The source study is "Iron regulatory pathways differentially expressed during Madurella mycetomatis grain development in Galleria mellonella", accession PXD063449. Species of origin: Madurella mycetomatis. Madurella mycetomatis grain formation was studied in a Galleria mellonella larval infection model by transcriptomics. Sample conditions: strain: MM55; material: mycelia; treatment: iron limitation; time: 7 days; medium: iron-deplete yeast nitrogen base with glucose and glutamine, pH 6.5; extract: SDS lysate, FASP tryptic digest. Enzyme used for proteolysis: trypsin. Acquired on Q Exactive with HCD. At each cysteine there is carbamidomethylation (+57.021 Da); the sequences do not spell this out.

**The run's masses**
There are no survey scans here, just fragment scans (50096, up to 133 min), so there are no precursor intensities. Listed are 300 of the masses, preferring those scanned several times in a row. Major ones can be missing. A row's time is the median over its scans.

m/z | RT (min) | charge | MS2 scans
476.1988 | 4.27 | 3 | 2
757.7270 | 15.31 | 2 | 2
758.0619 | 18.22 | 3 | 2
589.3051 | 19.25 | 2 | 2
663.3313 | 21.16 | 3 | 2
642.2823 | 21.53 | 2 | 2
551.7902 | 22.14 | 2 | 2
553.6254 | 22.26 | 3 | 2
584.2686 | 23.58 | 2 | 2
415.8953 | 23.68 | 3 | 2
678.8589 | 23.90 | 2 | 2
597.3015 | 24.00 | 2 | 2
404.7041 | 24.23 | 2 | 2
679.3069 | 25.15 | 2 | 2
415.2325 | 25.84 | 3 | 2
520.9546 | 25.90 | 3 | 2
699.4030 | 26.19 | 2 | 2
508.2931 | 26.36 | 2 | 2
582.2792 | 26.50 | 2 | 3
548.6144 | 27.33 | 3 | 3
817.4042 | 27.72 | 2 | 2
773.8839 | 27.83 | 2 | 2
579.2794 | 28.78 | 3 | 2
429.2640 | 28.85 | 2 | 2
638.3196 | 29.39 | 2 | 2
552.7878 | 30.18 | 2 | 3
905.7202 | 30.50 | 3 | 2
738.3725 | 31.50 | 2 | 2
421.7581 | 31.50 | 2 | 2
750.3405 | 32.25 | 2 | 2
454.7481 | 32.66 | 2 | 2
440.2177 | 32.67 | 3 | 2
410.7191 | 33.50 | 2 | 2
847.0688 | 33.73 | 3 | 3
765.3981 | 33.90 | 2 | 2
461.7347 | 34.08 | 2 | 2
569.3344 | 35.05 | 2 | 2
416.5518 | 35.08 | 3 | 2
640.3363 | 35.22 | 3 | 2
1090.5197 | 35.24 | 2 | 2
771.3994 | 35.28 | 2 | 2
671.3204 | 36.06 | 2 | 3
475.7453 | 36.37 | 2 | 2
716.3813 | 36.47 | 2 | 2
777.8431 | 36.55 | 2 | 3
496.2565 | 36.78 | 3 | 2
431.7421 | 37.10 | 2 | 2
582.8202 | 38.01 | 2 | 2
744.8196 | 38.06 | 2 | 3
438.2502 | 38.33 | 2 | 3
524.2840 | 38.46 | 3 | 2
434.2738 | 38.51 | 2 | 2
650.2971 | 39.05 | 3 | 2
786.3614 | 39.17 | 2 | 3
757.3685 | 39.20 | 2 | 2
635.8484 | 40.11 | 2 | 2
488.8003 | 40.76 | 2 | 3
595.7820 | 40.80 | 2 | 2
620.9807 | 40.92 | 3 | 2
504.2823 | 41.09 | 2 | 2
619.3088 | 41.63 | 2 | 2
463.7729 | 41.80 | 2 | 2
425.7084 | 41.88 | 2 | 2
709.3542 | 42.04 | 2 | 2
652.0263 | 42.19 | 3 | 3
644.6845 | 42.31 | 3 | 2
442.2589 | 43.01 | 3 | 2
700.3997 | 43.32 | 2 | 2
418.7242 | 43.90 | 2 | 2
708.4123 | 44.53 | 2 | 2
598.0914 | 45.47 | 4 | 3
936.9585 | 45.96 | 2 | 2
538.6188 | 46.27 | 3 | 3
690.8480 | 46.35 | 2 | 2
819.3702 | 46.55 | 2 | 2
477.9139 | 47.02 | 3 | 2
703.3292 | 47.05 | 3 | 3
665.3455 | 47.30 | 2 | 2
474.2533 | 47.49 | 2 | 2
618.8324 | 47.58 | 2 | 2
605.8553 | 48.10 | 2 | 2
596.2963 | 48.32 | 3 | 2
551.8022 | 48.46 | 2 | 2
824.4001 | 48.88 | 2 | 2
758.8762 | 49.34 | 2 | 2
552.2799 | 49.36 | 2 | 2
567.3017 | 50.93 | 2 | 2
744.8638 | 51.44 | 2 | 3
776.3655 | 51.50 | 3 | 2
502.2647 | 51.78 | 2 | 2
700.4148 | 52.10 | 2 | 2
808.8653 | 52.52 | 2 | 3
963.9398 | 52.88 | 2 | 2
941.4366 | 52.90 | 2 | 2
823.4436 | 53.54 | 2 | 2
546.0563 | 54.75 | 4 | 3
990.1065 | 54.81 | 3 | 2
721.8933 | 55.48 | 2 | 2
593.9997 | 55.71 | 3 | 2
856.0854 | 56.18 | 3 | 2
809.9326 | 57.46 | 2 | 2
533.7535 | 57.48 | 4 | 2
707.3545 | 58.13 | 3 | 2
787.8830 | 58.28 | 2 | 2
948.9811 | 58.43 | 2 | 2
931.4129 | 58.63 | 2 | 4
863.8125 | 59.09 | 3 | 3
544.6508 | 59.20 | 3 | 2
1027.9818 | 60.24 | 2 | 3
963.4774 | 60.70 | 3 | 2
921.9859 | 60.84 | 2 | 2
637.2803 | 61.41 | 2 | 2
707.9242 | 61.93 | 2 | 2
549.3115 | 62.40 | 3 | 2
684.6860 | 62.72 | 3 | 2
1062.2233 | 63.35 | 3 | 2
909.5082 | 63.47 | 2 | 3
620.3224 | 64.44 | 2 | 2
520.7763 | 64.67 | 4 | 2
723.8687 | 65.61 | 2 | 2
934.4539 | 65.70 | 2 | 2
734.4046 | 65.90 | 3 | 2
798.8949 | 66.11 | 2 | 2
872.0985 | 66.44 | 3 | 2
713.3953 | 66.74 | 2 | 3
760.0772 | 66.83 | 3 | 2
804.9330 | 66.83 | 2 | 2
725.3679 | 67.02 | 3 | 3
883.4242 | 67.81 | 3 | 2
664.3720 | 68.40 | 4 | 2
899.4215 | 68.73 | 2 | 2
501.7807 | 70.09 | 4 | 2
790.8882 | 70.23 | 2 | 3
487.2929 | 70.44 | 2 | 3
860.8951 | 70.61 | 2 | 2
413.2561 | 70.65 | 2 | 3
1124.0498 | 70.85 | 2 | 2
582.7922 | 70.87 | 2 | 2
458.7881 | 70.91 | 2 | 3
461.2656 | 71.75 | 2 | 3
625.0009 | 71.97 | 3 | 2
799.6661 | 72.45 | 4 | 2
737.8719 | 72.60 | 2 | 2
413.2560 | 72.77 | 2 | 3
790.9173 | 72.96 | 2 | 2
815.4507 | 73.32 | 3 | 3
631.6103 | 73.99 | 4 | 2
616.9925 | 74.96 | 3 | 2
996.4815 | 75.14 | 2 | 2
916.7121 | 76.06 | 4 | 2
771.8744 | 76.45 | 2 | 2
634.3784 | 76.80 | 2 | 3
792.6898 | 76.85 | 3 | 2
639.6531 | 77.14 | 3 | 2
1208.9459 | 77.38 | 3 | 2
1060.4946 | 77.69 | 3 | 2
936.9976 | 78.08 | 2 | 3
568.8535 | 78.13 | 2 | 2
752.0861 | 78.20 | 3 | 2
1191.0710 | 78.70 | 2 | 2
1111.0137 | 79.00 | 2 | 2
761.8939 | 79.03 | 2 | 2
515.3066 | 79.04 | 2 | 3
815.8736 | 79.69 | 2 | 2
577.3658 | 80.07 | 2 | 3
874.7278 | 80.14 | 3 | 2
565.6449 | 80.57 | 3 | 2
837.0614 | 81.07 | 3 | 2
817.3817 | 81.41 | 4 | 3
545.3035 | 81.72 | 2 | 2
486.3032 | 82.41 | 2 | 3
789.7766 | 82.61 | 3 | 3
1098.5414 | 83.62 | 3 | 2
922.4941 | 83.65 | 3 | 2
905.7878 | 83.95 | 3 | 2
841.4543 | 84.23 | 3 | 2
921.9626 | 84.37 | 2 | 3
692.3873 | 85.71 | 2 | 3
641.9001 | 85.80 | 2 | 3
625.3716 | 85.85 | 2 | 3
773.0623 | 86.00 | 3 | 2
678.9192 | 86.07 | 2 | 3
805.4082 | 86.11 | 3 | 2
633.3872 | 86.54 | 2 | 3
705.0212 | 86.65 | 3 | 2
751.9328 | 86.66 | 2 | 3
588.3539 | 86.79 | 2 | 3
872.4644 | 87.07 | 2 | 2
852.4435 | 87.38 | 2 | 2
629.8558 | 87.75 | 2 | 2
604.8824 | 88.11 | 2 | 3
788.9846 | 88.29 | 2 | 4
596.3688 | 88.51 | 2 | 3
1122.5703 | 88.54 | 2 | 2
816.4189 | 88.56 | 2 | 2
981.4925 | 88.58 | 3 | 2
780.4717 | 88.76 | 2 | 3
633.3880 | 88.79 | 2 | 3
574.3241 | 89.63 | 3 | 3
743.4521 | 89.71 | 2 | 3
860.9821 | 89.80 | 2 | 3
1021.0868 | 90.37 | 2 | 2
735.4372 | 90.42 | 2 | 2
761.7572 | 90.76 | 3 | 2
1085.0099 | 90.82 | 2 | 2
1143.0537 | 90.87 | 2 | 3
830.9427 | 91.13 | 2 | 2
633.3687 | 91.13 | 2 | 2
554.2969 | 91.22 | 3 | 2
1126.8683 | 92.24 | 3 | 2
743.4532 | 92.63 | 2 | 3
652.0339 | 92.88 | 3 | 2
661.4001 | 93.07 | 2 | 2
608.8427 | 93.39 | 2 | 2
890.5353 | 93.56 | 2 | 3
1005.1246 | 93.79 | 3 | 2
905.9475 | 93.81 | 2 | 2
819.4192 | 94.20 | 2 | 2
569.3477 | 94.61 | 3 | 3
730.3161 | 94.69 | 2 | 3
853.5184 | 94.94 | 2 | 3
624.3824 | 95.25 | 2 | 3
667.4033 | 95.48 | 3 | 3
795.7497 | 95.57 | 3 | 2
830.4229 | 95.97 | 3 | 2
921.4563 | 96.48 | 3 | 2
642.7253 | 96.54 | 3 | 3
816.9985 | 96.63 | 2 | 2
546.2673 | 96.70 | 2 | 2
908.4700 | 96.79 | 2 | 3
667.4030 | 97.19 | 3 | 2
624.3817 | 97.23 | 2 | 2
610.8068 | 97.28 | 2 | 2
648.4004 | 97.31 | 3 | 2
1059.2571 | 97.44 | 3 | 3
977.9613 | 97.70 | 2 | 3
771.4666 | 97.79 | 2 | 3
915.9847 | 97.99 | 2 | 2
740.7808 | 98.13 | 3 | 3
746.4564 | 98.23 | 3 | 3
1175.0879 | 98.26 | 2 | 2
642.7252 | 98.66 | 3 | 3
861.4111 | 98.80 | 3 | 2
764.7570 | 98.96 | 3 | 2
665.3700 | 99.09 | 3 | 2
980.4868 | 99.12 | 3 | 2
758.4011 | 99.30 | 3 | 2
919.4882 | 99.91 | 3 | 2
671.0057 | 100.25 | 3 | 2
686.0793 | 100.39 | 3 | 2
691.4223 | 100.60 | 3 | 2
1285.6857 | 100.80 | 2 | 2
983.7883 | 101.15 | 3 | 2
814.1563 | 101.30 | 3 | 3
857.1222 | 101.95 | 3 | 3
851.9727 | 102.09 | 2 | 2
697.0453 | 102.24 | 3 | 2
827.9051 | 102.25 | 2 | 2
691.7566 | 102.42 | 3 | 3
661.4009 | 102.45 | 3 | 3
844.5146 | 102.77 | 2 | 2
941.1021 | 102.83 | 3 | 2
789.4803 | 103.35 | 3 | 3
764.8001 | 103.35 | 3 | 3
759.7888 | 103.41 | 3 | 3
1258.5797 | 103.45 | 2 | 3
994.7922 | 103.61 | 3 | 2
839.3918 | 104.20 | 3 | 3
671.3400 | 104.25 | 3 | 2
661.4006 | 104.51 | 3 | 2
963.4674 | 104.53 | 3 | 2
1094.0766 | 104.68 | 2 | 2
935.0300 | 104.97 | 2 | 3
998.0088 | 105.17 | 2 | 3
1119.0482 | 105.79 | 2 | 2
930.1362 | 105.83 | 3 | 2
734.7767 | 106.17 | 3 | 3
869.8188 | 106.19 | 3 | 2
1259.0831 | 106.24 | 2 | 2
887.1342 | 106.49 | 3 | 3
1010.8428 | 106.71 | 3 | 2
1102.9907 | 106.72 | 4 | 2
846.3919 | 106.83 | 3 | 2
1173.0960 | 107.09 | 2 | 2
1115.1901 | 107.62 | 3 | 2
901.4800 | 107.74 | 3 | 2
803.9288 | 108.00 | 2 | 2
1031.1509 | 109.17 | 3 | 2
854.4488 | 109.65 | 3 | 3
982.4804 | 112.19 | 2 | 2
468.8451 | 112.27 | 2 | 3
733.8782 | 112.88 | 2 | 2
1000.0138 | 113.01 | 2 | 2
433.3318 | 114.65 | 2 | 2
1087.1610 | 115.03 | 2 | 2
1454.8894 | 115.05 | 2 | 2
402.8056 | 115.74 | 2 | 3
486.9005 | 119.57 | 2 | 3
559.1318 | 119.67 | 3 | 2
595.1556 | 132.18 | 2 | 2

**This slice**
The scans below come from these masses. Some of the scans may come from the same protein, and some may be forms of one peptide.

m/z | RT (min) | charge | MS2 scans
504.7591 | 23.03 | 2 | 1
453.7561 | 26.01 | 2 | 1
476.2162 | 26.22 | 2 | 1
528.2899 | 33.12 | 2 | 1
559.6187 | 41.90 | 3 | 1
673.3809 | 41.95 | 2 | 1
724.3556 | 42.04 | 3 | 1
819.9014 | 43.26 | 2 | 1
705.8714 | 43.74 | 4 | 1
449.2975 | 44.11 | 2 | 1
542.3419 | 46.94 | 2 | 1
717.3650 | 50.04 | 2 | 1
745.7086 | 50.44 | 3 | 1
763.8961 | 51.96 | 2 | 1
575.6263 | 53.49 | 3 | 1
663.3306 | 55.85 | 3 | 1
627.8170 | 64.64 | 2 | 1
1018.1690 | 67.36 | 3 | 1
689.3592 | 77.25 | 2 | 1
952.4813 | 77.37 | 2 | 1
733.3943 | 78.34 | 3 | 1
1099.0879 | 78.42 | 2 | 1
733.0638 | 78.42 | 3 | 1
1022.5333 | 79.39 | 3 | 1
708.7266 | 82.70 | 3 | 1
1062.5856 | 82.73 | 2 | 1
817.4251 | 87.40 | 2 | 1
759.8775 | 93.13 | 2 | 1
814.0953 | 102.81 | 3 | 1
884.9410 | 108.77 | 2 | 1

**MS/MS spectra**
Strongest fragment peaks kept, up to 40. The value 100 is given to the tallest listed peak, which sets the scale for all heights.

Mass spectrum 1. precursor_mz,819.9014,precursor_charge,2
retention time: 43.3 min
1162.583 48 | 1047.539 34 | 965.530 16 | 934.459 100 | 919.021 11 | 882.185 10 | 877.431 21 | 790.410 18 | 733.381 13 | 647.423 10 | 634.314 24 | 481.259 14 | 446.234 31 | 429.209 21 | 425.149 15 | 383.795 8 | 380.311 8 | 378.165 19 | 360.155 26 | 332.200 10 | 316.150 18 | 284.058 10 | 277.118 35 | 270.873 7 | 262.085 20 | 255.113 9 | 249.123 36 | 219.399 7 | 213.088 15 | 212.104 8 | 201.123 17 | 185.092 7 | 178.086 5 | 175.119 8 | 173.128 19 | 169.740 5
Possible sequences:
1) FETVDLGSGVTSPSSR [99%]
From: M protein repeat protein (MMYC01_200366, A0A175WHG4)
What each peak is:
  173.128 int(TV-CO)
  175.119 y1
  185.092 int(SP)
  201.123 int(TV)
  249.123 a2
  277.118 b2
  316.150 int(TVD)
  360.155 b3-H2O
  378.165 b3
  429.209 y4-NH3
  446.234 y4
  634.314 y6
  733.381 y7
  790.410 y8
  877.431 y9
  934.459 y10
  1047.539 y11

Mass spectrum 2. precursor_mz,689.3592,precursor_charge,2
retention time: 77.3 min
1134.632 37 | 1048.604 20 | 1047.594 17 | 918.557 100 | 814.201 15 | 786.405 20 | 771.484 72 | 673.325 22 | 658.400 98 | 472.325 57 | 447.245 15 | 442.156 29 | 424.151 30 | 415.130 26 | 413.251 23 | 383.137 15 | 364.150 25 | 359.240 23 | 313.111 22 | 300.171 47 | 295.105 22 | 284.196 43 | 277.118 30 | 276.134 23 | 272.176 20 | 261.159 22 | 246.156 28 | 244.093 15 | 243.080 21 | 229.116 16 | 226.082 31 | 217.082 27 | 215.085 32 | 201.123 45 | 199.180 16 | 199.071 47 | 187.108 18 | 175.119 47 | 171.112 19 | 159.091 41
Possible sequences:
1) ENSEFLWIIAR [99%]
From: Sterol 24-C-methyltransferase (MMYC01_209020, A0A175VS20)
What each peak is:
  159.091 immonium W
  175.119 y1
  199.071 int(SE-H2O)
  217.082 int(SE)
  226.082 b2-H2O
  244.093 b2
  246.156 y2
  261.159 int(FL)
  272.176 int(LW-CO)
  277.118 int(EF)
  300.171 int(LW)
  313.111 b3-H2O
  359.240 y3
  364.150 int(SEF)
  442.156 b4-H2O
  472.325 y4
  658.400 y5
  771.484 y6
  918.557 y7
  1047.594 y8
  1048.604 y8 M+1
  1134.632 y9

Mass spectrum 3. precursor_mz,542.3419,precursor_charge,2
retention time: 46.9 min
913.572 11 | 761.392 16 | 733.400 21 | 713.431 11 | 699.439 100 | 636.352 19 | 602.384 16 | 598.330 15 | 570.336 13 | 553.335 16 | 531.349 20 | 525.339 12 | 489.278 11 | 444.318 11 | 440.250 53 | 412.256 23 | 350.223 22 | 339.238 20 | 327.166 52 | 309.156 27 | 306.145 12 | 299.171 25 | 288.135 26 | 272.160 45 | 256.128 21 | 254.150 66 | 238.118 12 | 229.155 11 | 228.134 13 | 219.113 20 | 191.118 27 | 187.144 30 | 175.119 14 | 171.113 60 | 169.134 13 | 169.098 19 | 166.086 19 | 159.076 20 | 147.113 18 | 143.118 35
Possible sequences:
1) VATLPASALLK [99%]
From: Saccharopine dehydrogenase [NAD(+), L-lysine-forming] (MMYC01_209256, A0A175VVA7)
What each peak is:
  143.118 a2
  147.113 y1
  159.076 int(AS)
  169.098 int(PA)
  171.113 b2
  238.118 int(PAS-H2O)
  254.150 b3-H2O
  256.128 int(PAS)
  272.160 b3
  327.166 int(PASA)
  350.223 y7 2+
  440.250 int(PASAL)
  444.318 y4
  525.339 a6
  531.349 y5
  553.335 b6
  602.384 y6
  699.439 y7
  913.572 y9

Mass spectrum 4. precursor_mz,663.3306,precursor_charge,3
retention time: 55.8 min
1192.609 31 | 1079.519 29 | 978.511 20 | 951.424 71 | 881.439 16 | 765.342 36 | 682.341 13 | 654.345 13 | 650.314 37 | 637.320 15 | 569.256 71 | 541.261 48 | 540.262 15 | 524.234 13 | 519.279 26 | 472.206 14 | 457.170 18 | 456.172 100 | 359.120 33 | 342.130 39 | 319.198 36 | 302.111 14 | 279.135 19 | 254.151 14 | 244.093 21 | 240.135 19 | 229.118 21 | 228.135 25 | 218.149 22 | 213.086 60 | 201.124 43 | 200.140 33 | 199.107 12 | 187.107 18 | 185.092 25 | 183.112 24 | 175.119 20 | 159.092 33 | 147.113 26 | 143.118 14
Possible sequences:
1) AGVPDENILKWDMAETAK [99%]
From: Saccharopine dehydrogenase [NAD(+), L-lysine-forming] (MMYC01_209256, A0A175VVA7)
What each peak is:
  147.113 y1
  159.092 immonium W
  185.092 int(PD-CO)
  200.140 a3
  201.124 y2-NH3
  213.086 int(PD)
  218.149 y2
  228.135 b3
  244.093 int(EN)
  254.151 int(GVP)
  302.111 int(WD)
  319.198 y3
  342.130 int(PDE)
  359.120 int(DEN)
  456.172 int(PDEN)
  472.206 int(DENI)
  519.279 y5
  540.262 y9 2+
  541.261 a6
  569.256 b6
  650.314 y6
  682.341 int(PDENIL)
  765.342 y7
  951.424 y8
  1079.519 y9
  1192.609 y10

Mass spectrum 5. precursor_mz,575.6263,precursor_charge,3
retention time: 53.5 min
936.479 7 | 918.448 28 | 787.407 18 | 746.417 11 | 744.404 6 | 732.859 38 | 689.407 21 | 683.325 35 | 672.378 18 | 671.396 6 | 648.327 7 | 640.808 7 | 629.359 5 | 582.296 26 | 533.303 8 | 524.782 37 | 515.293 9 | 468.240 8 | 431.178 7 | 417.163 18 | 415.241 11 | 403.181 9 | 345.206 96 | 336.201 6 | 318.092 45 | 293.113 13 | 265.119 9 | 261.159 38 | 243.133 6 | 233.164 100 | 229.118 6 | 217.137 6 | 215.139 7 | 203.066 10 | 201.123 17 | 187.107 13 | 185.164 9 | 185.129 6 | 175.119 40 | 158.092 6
Possible sequences: no confident match

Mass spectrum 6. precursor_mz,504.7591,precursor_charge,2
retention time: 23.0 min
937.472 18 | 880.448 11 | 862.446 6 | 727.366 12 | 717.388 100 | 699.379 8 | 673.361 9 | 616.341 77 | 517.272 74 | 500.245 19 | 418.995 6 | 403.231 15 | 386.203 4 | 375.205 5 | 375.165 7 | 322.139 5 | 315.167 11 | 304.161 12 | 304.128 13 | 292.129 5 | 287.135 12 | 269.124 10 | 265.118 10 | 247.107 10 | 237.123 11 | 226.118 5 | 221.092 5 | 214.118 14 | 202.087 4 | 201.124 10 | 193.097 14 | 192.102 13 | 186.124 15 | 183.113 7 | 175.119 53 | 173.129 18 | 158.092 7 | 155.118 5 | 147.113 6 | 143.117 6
Possible sequences:
1) AGYTVNVER [99%]
From: Saccharopine dehydrogenase [NAD(+), L-lysine-forming] (MMYC01_209256, A0A175VVA7)
What each peak is:
  158.092 y1-NH3
  173.129 int(TV-CO)
  175.119 y1
  183.113 int(TV-H2O)
  186.124 int(VN-CO)
  193.097 int(GY-CO)
  201.124 int(TV)
  214.118 int(VN)
  221.092 int(GY)
  237.123 int(YT-CO)
  247.107 int(YT-H2O)
  265.118 int(YT)
  287.135 y2-NH3
  292.129 b3
  304.128 int(GYT-H2O)
  304.161 y2
  315.167 int(TVN)
  322.139 int(GYT)
  375.165 b4-H2O
  386.203 y3-NH3
  403.231 y3
  500.245 y4-NH3
  517.272 y4
  616.341 y5
  699.379 y6-H2O
  717.388 y6
  862.446 y7-H2O
  880.448 y7
  937.472 y8

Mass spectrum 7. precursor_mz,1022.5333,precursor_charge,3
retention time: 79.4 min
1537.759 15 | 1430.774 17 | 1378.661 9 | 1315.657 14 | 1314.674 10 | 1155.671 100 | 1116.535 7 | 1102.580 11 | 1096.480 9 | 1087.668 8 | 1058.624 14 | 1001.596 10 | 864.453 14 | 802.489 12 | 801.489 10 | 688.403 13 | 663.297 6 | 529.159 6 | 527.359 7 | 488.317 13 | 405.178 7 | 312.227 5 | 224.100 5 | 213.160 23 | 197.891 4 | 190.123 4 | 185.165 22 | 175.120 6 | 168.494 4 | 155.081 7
Possible sequences:
1) VLVESAAGHPADFAGGGVSSTPGSILAELVTR [90%]
From: Mannose-6-phosphate isomerase (MMYC01_207417, A0A175VWM5)
What each peak is:
  155.081 int(PG)
  175.120 y1
  185.165 a2
  213.160 b2
  312.227 b3
  405.178 int(ADFA)
  488.317 y4
  688.403 y6
  801.489 y7
  864.453 b9
  1001.596 y9
  1058.624 y10
  1155.671 y11
  1430.774 y14

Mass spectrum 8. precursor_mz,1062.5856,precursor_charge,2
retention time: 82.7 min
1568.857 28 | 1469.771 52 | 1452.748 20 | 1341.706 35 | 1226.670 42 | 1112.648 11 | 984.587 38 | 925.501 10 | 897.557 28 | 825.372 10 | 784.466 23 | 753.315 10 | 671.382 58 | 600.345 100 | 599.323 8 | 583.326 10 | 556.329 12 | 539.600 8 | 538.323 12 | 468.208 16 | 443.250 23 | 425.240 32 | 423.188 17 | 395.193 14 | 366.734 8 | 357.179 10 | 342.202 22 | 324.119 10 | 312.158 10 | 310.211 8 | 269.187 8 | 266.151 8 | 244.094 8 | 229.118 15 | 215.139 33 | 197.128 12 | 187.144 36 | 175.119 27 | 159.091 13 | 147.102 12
Possible sequences:
1) TLLDLVQDNQSLLAPSVAAR [99%]
From: Mannose-6-phosphate isomerase (MMYC01_207417, A0A175VWM5)
What each peak is:
  175.119 y1
  187.144 a2
  197.128 b2-H2O
  215.139 b2
  229.118 int(LD)
  244.094 int(QD)
  310.211 b3-H2O
  342.202 int(LLD)
  425.240 b4-H2O
  443.250 b4
  538.323 b5-H2O
  556.329 b5
  583.326 y6-NH3
  600.345 y6
  671.382 y7
  784.466 y8
  897.557 y9
  984.587 y10
  1112.648 y11
  1226.670 y12
  1341.706 y13
  1452.748 y14-NH3
  1469.771 y14
  1568.857 y15

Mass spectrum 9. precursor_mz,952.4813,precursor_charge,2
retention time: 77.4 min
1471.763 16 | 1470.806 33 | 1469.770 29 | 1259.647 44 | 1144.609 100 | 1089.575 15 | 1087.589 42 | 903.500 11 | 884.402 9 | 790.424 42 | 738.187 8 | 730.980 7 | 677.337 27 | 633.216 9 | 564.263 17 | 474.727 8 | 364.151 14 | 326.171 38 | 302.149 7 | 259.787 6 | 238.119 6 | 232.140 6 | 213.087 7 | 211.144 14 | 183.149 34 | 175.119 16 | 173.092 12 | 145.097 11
Possible sequences:
1) ATFDPLDGPSIIICTAGR [99%]
From: Mannose-6-phosphate isomerase (MMYC01_207417, A0A175VWM5)
What each peak is:
  145.097 a2
  173.092 b2
  175.119 y1
  183.149 int(PL-CO)
  211.144 int(PL)
  213.087 int(DP)
  232.140 y2
  302.149 b3-H2O
  326.171 int(DPL)
  364.151 int(TFD)
  564.263 y5
  677.337 y6
  790.424 y7
  903.500 y8
  1087.589 y10
  1144.609 y11
  1259.647 y12
  1469.770 y14

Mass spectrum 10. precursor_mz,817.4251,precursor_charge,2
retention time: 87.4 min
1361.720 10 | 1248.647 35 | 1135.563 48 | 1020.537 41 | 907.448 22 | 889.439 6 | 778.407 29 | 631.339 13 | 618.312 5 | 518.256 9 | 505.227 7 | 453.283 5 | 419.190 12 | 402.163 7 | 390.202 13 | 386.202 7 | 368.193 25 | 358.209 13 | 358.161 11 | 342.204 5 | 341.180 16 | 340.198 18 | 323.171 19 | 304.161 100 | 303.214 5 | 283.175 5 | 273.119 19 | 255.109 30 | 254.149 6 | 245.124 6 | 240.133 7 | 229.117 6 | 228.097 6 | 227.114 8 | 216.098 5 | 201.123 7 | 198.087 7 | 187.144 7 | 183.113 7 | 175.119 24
Possible sequences:
1) GGGTLLDLEFLVDER [99%]
From: Saccharopine dehydrogenase [NAD(+), L-lysine-forming] (MMYC01_209256, A0A175VVA7)
What each peak is:
  175.119 y1
  198.087 int(GGT-H2O)
  201.123 int(LD-CO)
  216.098 int(GGT)
  229.117 int(LD)
  245.124 a4
  255.109 b4-H2O
  273.119 b4
  304.161 y2
  342.204 int(LLD)
  358.161 int(DLE)
  358.209 a5
  368.193 b5-H2O
  386.202 b5
  390.202 int(LEF)
  402.163 y3-NH3
  419.190 y3
  505.227 int(DLEF)
  518.256 y4
  631.339 y5
  778.407 y6
  889.439 y7-H2O
  907.448 y7
  1020.537 y8
  1135.563 y9
  1248.647 y10
  1361.720 y11

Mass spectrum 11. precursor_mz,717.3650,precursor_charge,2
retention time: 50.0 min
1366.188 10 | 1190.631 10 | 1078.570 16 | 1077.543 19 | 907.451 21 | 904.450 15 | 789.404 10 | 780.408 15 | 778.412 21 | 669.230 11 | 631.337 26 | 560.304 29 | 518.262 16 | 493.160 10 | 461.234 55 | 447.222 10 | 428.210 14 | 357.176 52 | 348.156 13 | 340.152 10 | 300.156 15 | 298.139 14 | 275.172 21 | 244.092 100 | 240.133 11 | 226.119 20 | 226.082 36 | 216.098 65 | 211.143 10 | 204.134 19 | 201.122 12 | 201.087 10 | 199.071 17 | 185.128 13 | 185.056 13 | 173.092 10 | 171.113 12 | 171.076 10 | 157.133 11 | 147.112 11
Possible sequences:
1) NEIAVEFAVGEAGK [99%]
From: FACT complex subunit POB3 (MMYC01_209816, A0A175VTJ5)
What each peak is:
  147.112 y1
  157.133 int(IA-CO)
  171.113 int(AV)
  173.092 int(EA-CO)
  185.128 int(IA)
  201.087 int(EA)
  204.134 y2
  216.098 a2
  226.082 b2-H2O
  244.092 b2
  275.172 y3
  300.156 int(AVE)
  340.152 b3-NH3
  348.156 int(EFA)
  357.176 b3
  428.210 b4
  447.222 int(AVEF)
  461.234 y5
  560.304 y6
  631.337 y7
  778.412 y8
  907.451 y9
  1077.543 y11
  1190.631 y12

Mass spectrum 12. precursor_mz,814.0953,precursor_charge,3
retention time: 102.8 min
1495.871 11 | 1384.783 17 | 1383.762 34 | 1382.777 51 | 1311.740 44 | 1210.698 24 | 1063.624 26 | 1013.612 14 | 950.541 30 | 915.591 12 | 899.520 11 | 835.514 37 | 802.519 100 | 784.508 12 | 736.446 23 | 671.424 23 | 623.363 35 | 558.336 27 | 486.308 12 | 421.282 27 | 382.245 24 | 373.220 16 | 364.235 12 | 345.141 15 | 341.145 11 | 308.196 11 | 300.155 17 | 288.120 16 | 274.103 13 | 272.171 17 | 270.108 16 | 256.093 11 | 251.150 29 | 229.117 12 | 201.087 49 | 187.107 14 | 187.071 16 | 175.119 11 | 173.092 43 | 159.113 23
Possible sequences:
1) AEIGETAGDTIATFLDVLHLTPR [99%]
From: FACT complex subunit POB3 (MMYC01_209816, A0A175VTJ5)
What each peak is:
  173.092 a2
  175.119 y1
  187.071 int(GE)
  201.087 b2
  229.117 int(LD)
  251.150 int(LH)
  256.093 int(GDT-H2O)
  270.108 int(GET-H2O)
  272.171 y2
  274.103 int(GDT)
  288.120 int(GET)
  300.155 int(EIG)
  345.141 int(TAGD)
  364.235 int(LHL)
  373.220 y3
  486.308 y4
  623.363 y5
  736.446 y6
  835.514 y7
  950.541 y8
  1063.624 y9
  1210.698 y10
  1311.740 y11
  1382.777 y12
  1495.871 y13

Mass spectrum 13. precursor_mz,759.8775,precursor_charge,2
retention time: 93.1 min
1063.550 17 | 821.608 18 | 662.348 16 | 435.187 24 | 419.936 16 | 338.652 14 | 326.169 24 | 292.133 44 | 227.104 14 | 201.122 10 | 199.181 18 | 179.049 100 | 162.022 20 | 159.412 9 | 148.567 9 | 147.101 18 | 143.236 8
Possible sequences:
1) ATFDPLDGPSIIIC [60%]
From: Mannose-6-phosphate isomerase (MMYC01_207417, A0A175VWM5), if the peptide is right
What each peak is:
  179.049 y1
  201.122 int(SI)
  292.133 y2
  326.169 int(DPL)
  435.187 b4

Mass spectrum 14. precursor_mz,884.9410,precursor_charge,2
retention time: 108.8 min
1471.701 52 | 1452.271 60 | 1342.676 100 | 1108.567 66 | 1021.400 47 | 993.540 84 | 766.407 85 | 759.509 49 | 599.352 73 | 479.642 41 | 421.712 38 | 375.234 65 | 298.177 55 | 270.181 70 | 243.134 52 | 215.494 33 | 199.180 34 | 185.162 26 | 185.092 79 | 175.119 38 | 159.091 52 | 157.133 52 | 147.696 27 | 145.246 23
Possible sequences:
1) (ac)-AAIESFDNIYLDLSR [99%]
From: FACT complex subunit POB3 (MMYC01_209816, A0A175VTJ5)
What each peak is:
  175.119 y1
  185.092 b2
  243.134 int(IE)
  270.181 a3
  298.177 b3
  375.234 y3
  766.407 y6
  993.540 y8
  1108.567 y9
  1342.676 y11
  1471.701 y12

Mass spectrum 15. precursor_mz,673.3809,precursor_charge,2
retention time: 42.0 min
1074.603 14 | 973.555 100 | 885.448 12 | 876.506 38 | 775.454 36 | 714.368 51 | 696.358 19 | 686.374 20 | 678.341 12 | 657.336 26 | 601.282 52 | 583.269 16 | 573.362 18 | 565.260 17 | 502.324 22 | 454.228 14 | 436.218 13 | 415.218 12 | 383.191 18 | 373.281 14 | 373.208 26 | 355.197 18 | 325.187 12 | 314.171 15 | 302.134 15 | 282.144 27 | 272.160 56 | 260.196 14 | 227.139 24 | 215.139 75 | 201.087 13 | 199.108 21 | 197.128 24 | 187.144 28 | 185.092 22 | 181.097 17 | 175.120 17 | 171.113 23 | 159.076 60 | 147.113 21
Possible sequences:
1) SALTPTTTAELIK [99%]
From: Saccharopine dehydrogenase [NAD(+), L-lysine-forming] (MMYC01_209256, A0A175VVA7)
What each peak is:
  147.113 y1
  159.076 b2
  171.113 int(TP-CO)
  181.097 int(TP-H2O)
  187.144 int(LT-CO)
  197.128 int(LT-H2O)
  199.108 int(TP)
  201.087 int(AE)
  215.139 int(LT)
  260.196 y2
  272.160 b3
  302.134 int(TAE)
  314.171 int(AEL)
  355.197 b4-H2O
  373.208 b4
  373.281 y3
  415.218 int(TAEL)
  502.324 y4
  573.362 y5
  601.282 int(PTTTAE)
  775.454 y7
  876.506 y8
  973.555 y9
  1074.603 y10

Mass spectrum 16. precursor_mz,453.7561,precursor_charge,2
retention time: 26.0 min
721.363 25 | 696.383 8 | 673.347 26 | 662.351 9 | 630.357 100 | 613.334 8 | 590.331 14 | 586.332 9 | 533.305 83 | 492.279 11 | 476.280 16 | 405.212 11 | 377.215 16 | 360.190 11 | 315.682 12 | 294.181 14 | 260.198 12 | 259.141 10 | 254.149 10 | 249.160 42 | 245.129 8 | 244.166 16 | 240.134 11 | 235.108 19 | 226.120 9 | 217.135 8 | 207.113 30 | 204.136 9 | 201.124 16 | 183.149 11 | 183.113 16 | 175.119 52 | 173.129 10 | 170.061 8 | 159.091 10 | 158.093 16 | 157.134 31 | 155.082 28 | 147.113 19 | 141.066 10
Possible sequences:
1) YIPGVTTR [99%]
From: FACT complex subunit POB3 (MMYC01_209816, A0A175VTJ5)
What each peak is:
  155.082 int(PG)
  158.093 y1-NH3
  173.129 int(VT-CO)
  175.119 y1
  183.113 int(VT-H2O)
  201.124 int(VT)
  249.160 a2
  254.149 int(PGV)
  315.682 y6 2+
  360.190 y3-NH3
  377.215 y3
  476.280 y4
  533.305 y5
  613.334 b6-H2O
  630.357 y6

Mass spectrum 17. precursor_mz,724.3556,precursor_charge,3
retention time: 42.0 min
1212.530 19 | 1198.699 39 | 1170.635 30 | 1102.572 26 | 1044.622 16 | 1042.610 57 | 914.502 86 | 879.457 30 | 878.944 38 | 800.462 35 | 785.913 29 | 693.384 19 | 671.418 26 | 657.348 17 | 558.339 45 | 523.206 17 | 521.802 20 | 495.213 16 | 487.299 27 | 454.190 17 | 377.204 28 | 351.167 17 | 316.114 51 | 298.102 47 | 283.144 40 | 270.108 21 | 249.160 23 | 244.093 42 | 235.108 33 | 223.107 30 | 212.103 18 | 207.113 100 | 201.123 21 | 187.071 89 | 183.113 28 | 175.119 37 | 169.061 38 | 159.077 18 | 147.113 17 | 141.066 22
Possible sequences:
1) EGEVGEGEGEGVKNELAALQR [99%]
From: M protein repeat protein (MMYC01_200366, A0A175WHG4)
What each peak is:
  159.077 a2
  169.061 b2-H2O
  175.119 y1
  187.071 b2
  244.093 int(NE)
  298.102 b3-H2O
  316.114 b3
  454.190 b5-H2O
  487.299 y4
  521.802 y9 2+
  558.339 y5
  671.418 y6
  785.913 y15 2+
  800.462 y7
  878.944 y17 2+
  914.502 y8
  1042.610 y9
  1198.699 y11

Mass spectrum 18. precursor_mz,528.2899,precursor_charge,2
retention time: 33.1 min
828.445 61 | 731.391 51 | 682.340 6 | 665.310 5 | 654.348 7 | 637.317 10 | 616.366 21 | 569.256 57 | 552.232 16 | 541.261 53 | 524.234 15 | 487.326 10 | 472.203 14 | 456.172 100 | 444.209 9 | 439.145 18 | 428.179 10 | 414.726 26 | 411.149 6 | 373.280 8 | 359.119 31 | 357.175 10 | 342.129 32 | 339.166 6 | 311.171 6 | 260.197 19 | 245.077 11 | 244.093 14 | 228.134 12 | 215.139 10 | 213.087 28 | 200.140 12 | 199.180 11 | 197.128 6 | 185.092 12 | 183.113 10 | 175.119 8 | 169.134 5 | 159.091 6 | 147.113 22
Relative to scan 4, this peptide measures about 932.40 Da lighter. Shared peaks include scan 4's b3, b6 and y1. Shifted by that mass: scan 4's y10 to 260.197 (y2 here).
Possible sequences:
1) AGVPDENILK [99%]
From: Saccharopine dehydrogenase [NAD(+), L-lysine-forming] (MMYC01_209256, A0A175VVA7)
What each peak is:
  147.113 y1
  200.140 a3
  228.134 b3
  260.197 y2
  339.166 int(ENI-H2O)
  342.129 int(PDE)
  357.175 int(ENI)
  359.119 int(DEN)
  373.280 y3
  414.726 y7 2+
  456.172 int(PDEN)
  472.203 int(DENI)
  487.326 y4
  541.261 a6
  569.256 b6
  616.366 y5
  682.340 int(PDENIL)
  731.391 y6
  828.445 y7

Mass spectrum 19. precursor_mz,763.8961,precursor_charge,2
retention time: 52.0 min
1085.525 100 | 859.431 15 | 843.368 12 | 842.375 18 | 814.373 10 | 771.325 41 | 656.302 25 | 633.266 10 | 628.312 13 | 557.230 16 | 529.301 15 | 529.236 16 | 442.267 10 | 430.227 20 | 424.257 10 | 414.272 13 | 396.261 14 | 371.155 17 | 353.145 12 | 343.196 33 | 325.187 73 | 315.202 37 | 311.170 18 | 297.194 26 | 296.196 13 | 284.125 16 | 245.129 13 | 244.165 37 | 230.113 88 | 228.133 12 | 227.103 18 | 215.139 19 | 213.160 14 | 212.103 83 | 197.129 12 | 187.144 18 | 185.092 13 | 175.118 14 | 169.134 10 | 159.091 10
Possible sequences:
1) GATLVPEGSWVDAPK [99%]
From: Saccharopine dehydrogenase [NAD(+), L-lysine-forming] (MMYC01_209256, A0A175VVA7)
What each peak is:
  159.091 immonium W
  169.134 int(VP-CO)
  187.144 int(TL-CO)
  197.129 int(VP)
  212.103 b3-H2O
  213.160 int(LV)
  215.139 int(TL)
  227.103 int(PE)
  230.113 b3
  244.165 y2
  284.125 int(PEG)
  297.194 y3-H2O
  315.202 y3
  325.187 b4-H2O
  343.196 b4
  371.155 int(PEGS)
  414.272 a5
  424.257 b5-H2O
  430.227 y4
  442.267 b5
  529.301 y5
  656.302 int(PEGSWV)
  859.431 y8
  1085.525 y10

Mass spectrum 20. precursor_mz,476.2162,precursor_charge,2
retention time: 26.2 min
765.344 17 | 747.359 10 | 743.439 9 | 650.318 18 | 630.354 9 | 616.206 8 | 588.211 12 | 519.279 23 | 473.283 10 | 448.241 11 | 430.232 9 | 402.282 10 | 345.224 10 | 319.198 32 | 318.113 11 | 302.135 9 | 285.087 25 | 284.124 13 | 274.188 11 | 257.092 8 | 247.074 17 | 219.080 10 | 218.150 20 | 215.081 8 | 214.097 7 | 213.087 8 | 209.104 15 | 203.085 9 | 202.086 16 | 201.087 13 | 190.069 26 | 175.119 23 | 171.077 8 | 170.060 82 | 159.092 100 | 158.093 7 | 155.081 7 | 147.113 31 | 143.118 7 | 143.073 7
Against scan 4, the neutral mass is about 1036.55 Da lighter. Recurring here: that scan's y1, y2, y3, y5, y6 and y7.
Possible sequences:
1) WDMAETAK [99%]
From: Saccharopine dehydrogenase [NAD(+), L-lysine-forming] (MMYC01_209256, A0A175VVA7)
What each peak is:
  147.113 y1
  159.092 immonium W
  218.150 y2
  284.124 int(AET-H2O)
  302.135 int(AET)
  318.113 int(DMA)
  319.198 y3
  430.232 y4-H2O
  448.241 y4
  519.279 y5
  650.318 y6
  765.344 y7

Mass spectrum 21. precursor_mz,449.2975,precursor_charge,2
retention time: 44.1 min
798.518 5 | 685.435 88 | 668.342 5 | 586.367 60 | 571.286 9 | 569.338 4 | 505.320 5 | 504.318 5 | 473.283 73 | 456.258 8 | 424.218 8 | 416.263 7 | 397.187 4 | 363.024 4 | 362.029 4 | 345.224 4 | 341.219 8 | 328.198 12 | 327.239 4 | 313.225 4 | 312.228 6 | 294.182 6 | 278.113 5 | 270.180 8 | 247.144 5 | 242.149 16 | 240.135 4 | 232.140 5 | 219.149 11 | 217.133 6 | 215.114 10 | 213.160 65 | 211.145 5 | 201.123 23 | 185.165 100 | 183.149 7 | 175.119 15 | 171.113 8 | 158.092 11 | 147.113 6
Possible sequences:
1) VIVIGALGR [99%]
From: Saccharopine dehydrogenase [NAD(+), L-lysine-forming] (MMYC01_209256, A0A175VVA7)
What each peak is:
  158.092 y1-NH3
  171.113 int(IG)
  175.119 y1
  185.165 a2
  213.160 b2
  215.114 y2-NH3
  232.140 y2
  242.149 int(IGA)
  270.180 int(VIG)
  312.228 b3
  328.198 y3-NH3
  341.219 int(VIGA)
  345.224 y3
  416.263 y4
  456.258 y5-NH3
  473.283 y5
  569.338 y6-NH3
  586.367 y6
  685.435 y7
  798.518 y8

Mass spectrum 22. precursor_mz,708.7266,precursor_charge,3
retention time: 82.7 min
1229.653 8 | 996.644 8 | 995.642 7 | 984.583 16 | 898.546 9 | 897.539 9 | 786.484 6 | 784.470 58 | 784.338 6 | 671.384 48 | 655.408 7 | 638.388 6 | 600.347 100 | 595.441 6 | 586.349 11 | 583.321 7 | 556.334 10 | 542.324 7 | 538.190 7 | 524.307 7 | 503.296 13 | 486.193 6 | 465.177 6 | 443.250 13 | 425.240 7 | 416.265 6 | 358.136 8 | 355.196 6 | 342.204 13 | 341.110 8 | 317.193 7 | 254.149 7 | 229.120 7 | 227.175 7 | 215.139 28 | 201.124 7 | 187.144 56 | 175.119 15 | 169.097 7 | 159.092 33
The same neutral mass as scan 8, at another charge and at about the same time. The peaks in common include scan 8's b2, b4, b5, y1, y6, y7, y8 and y10.
Possible sequences:
1) TLLDLVQDNQSLLAPSVAAR [99%]
From: Mannose-6-phosphate isomerase (MMYC01_207417, A0A175VWM5)
What each peak is:
  169.097 int(AP)
  175.119 y1
  187.144 a2
  201.124 int(SL)
  215.139 b2
  227.175 int(LL)
  229.120 int(LD)
  317.193 y3
  342.204 int(LLD)
  355.196 int(APSV)
  358.136 int(QDN)
  416.265 y4
  425.240 b4-H2O
  443.250 b4
  486.193 int(QDNQ)
  503.296 y5
  556.334 b5
  583.321 y6-NH3
  600.347 y6
  655.408 b6
  671.384 y7
  784.470 y8
  984.583 y10

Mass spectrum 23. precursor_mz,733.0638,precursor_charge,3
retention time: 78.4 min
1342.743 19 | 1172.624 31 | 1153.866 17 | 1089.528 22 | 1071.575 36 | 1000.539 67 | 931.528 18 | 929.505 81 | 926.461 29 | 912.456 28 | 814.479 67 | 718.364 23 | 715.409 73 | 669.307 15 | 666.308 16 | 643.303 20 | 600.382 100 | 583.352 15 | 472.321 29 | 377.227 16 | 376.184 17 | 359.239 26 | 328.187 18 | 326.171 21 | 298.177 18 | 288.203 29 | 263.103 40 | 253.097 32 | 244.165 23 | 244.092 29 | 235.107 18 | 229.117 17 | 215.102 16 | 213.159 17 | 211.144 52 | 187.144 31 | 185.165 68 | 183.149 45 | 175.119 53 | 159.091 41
Possible sequences:
1) VLDPISTEGLTAADVDQLALR [99%]
From: 1-acyl-sn-glycerol-3-phosphate acyltransferase (MMYC01_206579, A0A175W0B8)
What each peak is:
  175.119 y1
  183.149 int(PI-CO)
  185.165 a2
  211.144 int(PI)
  213.159 b2
  215.102 int(DV)
  229.117 int(LD)
  244.092 int(DQ)
  288.203 y2
  298.177 int(PIS)
  326.171 int(LDP)
  328.187 b3
  359.239 y3
  472.321 y4
  583.352 y5-NH3
  600.382 y5
  715.409 y6
  814.479 y7
  912.456 b9
  929.505 y8
  1000.539 y9
  1071.575 y10
  1172.624 y11
  1342.743 y13

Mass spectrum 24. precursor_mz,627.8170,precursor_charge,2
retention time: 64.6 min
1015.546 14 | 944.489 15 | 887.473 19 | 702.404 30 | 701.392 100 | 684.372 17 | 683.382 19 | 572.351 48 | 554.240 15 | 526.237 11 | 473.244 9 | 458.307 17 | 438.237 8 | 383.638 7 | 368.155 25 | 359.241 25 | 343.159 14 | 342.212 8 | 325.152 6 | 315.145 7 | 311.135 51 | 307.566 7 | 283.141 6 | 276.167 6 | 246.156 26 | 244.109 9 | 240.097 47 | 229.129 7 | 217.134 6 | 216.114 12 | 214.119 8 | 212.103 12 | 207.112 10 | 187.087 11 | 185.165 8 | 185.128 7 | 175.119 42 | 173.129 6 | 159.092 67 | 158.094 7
Possible sequences:
1) (pyro)-QQAGWENVLAR [99%]
From: Saccharopine dehydrogenase [NAD(+), L-lysine-forming] (MMYC01_209256, A0A175VVA7)
What each peak is:
  158.094 y1-NH3
  159.092 immonium W
  175.119 y1
  185.128 int(LA)
  212.103 a2
  214.119 int(NV)
  216.114 int(GW-CO)
  229.129 y2-NH3
  240.097 b2
  244.109 int(GW)
  246.156 y2
  283.141 a3
  311.135 b3
  315.145 int(AGW)
  325.152 int(ENV-H2O)
  342.212 y3-NH3
  343.159 int(ENV)
  359.241 y3
  368.155 b4
  458.307 y4
  526.237 a5
  554.240 b5
  572.351 y5
  683.382 y6-H2O
  684.372 y6-NH3
  701.392 y6
  887.473 y7
  944.489 y8

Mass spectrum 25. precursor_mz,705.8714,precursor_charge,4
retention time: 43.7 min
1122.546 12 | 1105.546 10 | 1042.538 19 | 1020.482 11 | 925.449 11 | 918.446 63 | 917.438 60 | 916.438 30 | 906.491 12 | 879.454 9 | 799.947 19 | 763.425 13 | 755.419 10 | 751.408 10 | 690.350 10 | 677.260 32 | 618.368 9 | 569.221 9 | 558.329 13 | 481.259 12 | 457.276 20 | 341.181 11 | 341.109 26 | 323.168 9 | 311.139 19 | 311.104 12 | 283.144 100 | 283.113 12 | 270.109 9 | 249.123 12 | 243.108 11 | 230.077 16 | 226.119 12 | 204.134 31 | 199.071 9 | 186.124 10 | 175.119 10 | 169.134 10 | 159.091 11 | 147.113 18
Possible sequences: unidentified

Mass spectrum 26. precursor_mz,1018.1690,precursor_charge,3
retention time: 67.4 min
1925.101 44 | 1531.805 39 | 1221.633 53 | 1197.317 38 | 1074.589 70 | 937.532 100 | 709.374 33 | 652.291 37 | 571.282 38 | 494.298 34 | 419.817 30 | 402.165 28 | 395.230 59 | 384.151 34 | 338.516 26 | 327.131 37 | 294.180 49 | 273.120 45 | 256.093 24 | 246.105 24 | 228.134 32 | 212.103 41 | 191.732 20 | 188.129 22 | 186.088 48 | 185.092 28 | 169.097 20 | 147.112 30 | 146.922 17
Possible sequences: unidentified

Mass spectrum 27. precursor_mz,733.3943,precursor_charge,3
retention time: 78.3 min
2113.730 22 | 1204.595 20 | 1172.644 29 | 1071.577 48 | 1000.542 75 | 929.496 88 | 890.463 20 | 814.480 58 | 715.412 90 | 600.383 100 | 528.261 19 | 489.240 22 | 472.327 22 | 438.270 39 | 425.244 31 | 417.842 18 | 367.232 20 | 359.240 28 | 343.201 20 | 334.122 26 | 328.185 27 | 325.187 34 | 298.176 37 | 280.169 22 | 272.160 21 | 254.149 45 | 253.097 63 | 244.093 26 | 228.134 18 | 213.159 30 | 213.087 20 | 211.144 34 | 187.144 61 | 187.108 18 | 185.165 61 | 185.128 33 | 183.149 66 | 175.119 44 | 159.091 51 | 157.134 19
Possible sequences:
1) VLDPISTEGLTAADVDQLALR selected as M+1 [99%]
From: 1-acyl-sn-glycerol-3-phosphate acyltransferase (MMYC01_206579, A0A175W0B8)
What each peak is:
  157.134 int(LA-CO)
  175.119 y1
  183.149 int(PI-CO)
  185.128 int(LA)
  185.165 a2
  211.144 int(PI)
  213.087 int(DP)
  213.159 b2
  244.093 int(DQ)
  254.149 int(GLT-H2O)
  272.160 int(GLT)
  298.176 int(PIS)
  328.185 b3
  359.240 y3
  425.244 b4
  472.327 y4
  600.383 y5
  715.412 y6
  814.480 y7
  929.496 y8
  1000.542 y9
  1071.577 y10
  1172.644 y11

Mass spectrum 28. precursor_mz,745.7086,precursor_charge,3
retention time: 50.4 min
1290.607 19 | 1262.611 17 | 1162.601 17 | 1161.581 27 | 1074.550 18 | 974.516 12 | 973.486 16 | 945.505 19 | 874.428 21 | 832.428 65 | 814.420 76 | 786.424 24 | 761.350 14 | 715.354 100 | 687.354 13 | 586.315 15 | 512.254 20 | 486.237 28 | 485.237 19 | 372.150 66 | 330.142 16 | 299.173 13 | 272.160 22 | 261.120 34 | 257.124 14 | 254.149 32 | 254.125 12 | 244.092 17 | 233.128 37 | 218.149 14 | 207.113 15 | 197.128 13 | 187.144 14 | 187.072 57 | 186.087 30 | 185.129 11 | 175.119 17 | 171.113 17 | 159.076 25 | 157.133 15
Possible sequences:
1) NRPAFEVPYSEISNTNLAGR [90%]
From: FACT complex subunit POB3 (MMYC01_209816, A0A175VTJ5)
What each peak is:
  175.119 y1
  254.125 b2-NH3
  299.173 int(NLA)
  330.142 int(NTN)
  586.315 b5
  687.354 a6
  715.354 b6
  786.424 a7
  814.420 b7
  832.428 y8
  945.505 y9
  1074.550 b9
  1161.581 b10
  1262.611 a11
  1290.607 b11

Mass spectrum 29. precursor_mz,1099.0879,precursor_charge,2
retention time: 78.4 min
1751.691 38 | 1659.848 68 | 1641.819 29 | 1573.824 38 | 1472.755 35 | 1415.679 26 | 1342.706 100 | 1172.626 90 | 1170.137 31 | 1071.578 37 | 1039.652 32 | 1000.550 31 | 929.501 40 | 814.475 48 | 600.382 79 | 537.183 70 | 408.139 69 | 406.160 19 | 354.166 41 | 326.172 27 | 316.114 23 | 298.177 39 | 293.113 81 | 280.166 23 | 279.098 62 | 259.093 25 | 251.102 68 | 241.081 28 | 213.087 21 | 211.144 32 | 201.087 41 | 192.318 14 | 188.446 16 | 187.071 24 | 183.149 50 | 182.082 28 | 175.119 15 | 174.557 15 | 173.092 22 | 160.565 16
The same neutral mass as scan 23, at another charge and at about the same time. Recurring here: scan 23's y1, y5, y7, y8, y9, y10 and y11.
Possible sequences:
1) VLDPISTEGLTAADVDQLALR [90%]
From: 1-acyl-sn-glycerol-3-phosphate acyltransferase (MMYC01_206579, A0A175W0B8)
What each peak is:
  175.119 y1
  280.166 int(PIS-H2O)
  298.177 int(PIS)
  326.172 int(LDP)
  600.382 y5
  814.475 y7
  929.501 y8
  1000.550 y9
  1071.578 y10
  1172.626 y11
  1659.848 y16

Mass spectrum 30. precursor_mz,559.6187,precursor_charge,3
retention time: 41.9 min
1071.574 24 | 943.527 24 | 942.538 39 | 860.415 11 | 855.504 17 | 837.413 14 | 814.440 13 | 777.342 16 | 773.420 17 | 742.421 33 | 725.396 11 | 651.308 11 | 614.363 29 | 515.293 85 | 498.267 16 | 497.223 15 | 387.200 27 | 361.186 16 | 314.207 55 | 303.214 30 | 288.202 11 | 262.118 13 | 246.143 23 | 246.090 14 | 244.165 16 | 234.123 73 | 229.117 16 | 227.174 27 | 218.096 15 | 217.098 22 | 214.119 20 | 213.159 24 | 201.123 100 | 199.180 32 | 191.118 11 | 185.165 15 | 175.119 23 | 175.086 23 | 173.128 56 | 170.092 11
Possible sequences:
1) NFVNMESLQVPDRK [99%]
From: Saccharopine dehydrogenase [NAD(+), L-lysine-forming] (MMYC01_209256, A0A175VVA7)
What each peak is:
  234.123 a2
  262.118 b2
  303.214 y2
  361.186 b3
  498.267 y4-NH3
  515.293 y4
  614.363 y5
  725.396 y6-NH3
  742.421 y6
  855.504 y7
  942.538 y8
  1071.574 y9

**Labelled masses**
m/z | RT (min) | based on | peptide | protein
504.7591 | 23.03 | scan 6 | AGYTVNVER | Saccharopine dehydrogenase [NAD(+), L-lysine-forming] (A0A175VVA7)
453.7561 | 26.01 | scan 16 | YIPGVTTR | FACT complex subunit POB3 (A0A175VTJ5)
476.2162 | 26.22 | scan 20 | WDMAETAK | Saccharopine dehydrogenase [NAD(+), L-lysine-forming] (A0A175VVA7)
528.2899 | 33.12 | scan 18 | AGVPDENILK | Saccharopine dehydrogenase [NAD(+), L-lysine-forming] (A0A175VVA7)
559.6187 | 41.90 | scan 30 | NFVNMESLQVPDRK | Saccharopine dehydrogenase [NAD(+), L-lysine-forming] (A0A175VVA7)
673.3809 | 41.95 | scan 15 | SALTPTTTAELIK | Saccharopine dehydrogenase [NAD(+), L-lysine-forming] (A0A175VVA7)
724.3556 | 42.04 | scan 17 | EGEVGEGEGEGVKNELAALQR | M protein repeat protein (A0A175WHG4)
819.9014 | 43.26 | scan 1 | FETVDLGSGVTSPSSR | M protein repeat protein (A0A175WHG4)
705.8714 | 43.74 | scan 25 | no label | -
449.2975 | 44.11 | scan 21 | VIVIGALGR | Saccharopine dehydrogenase [NAD(+), L-lysine-forming] (A0A175VVA7)
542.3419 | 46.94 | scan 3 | VATLPASALLK | Saccharopine dehydrogenase [NAD(+), L-lysine-forming] (A0A175VVA7)
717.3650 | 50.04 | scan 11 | NEIAVEFAVGEAGK | FACT complex subunit POB3 (A0A175VTJ5)
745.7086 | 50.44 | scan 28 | NRPAFEVPYSEISNTNLAGR | FACT complex subunit POB3 (A0A175VTJ5)
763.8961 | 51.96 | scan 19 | GATLVPEGSWVDAPK | Saccharopine dehydrogenase [NAD(+), L-lysine-forming] (A0A175VVA7)
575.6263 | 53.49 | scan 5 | no label | -
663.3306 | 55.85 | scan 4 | AGVPDENILKWDMAETAK | Saccharopine dehydrogenase [NAD(+), L-lysine-forming] (A0A175VVA7)
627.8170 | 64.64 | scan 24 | (pyro)-QQAGWENVLAR | Saccharopine dehydrogenase [NAD(+), L-lysine-forming] (A0A175VVA7)
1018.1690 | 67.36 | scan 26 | no label | -
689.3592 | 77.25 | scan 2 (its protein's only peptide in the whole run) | ENSEFLWIIAR | Sterol 24-C-methyltransferase (A0A175VS20) (rests on one peptide)
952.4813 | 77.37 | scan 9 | ATFDPLDGPSIIICTAGR | Mannose-6-phosphate isomerase (A0A175VWM5)
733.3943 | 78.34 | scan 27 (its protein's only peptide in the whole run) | VLDPISTEGLTAADVDQLALR selected as M+1 | 1-acyl-sn-glycerol-3-phosphate acyltransferase (A0A175W0B8) (rests on one peptide)
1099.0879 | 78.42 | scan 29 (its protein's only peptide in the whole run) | VLDPISTEGLTAADVDQLALR | 1-acyl-sn-glycerol-3-phosphate acyltransferase (A0A175W0B8) (rests on one peptide)
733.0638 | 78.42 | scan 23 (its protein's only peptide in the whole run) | VLDPISTEGLTAADVDQLALR | 1-acyl-sn-glycerol-3-phosphate acyltransferase (A0A175W0B8) (rests on one peptide)
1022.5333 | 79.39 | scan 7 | VLVESAAGHPADFAGGGVSSTPGSILAELVTR | Mannose-6-phosphate isomerase (A0A175VWM5)
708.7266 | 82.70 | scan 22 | TLLDLVQDNQSLLAPSVAAR | Mannose-6-phosphate isomerase (A0A175VWM5)
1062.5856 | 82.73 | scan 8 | TLLDLVQDNQSLLAPSVAAR | Mannose-6-phosphate isomerase (A0A175VWM5)
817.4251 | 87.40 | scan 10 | GGGTLLDLEFLVDER | Saccharopine dehydrogenase [NAD(+), L-lysine-forming] (A0A175VVA7)
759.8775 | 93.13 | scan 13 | ATFDPLDGPSIIIC (uncertain) | Mannose-6-phosphate isomerase (A0A175VWM5), if the peptide is right
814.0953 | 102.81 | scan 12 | AEIGETAGDTIATFLDVLHLTPR | FACT complex subunit POB3 (A0A175VTJ5)
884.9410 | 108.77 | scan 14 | (ac)-AAIESFDNIYLDLSR | FACT complex subunit POB3 (A0A175VTJ5)

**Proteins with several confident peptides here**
- Scans 1 and 17: 2 peptides of M protein repeat protein (MMYC01_200366, A0A175WHG4). These scans cover residues 202-222 and 486-501 of its 594 residues.
- Scans 3, 4, 6, 10, 15, 18, 19, 20, 21, 24 and 30: 11 peptides of Saccharopine dehydrogenase [NAD(+), L-lysine-forming] (MMYC01_209256, A0A175VVA7). These scans cover residues 19-40, 55-69, 92-102, 106-120, 186-194, 206-223, 248-261 and 386-396 of its 396 residues.
- Scans 7, 8, 9 and 22: 3 peptides of Mannose-6-phosphate isomerase (MMYC01_207417, A0A175VWM5). These scans cover residues 67-86, 220-251 and 380-397 of its 453 residues. Scan 13 may belong here too.
- Scans 11, 12, 14, 16 and 28: 5 peptides of FACT complex subunit POB3 (MMYC01_209816, A0A175VTJ5). These scans cover residues 2-16, 123-156, 184-191 and 222-244 of its 568 residues.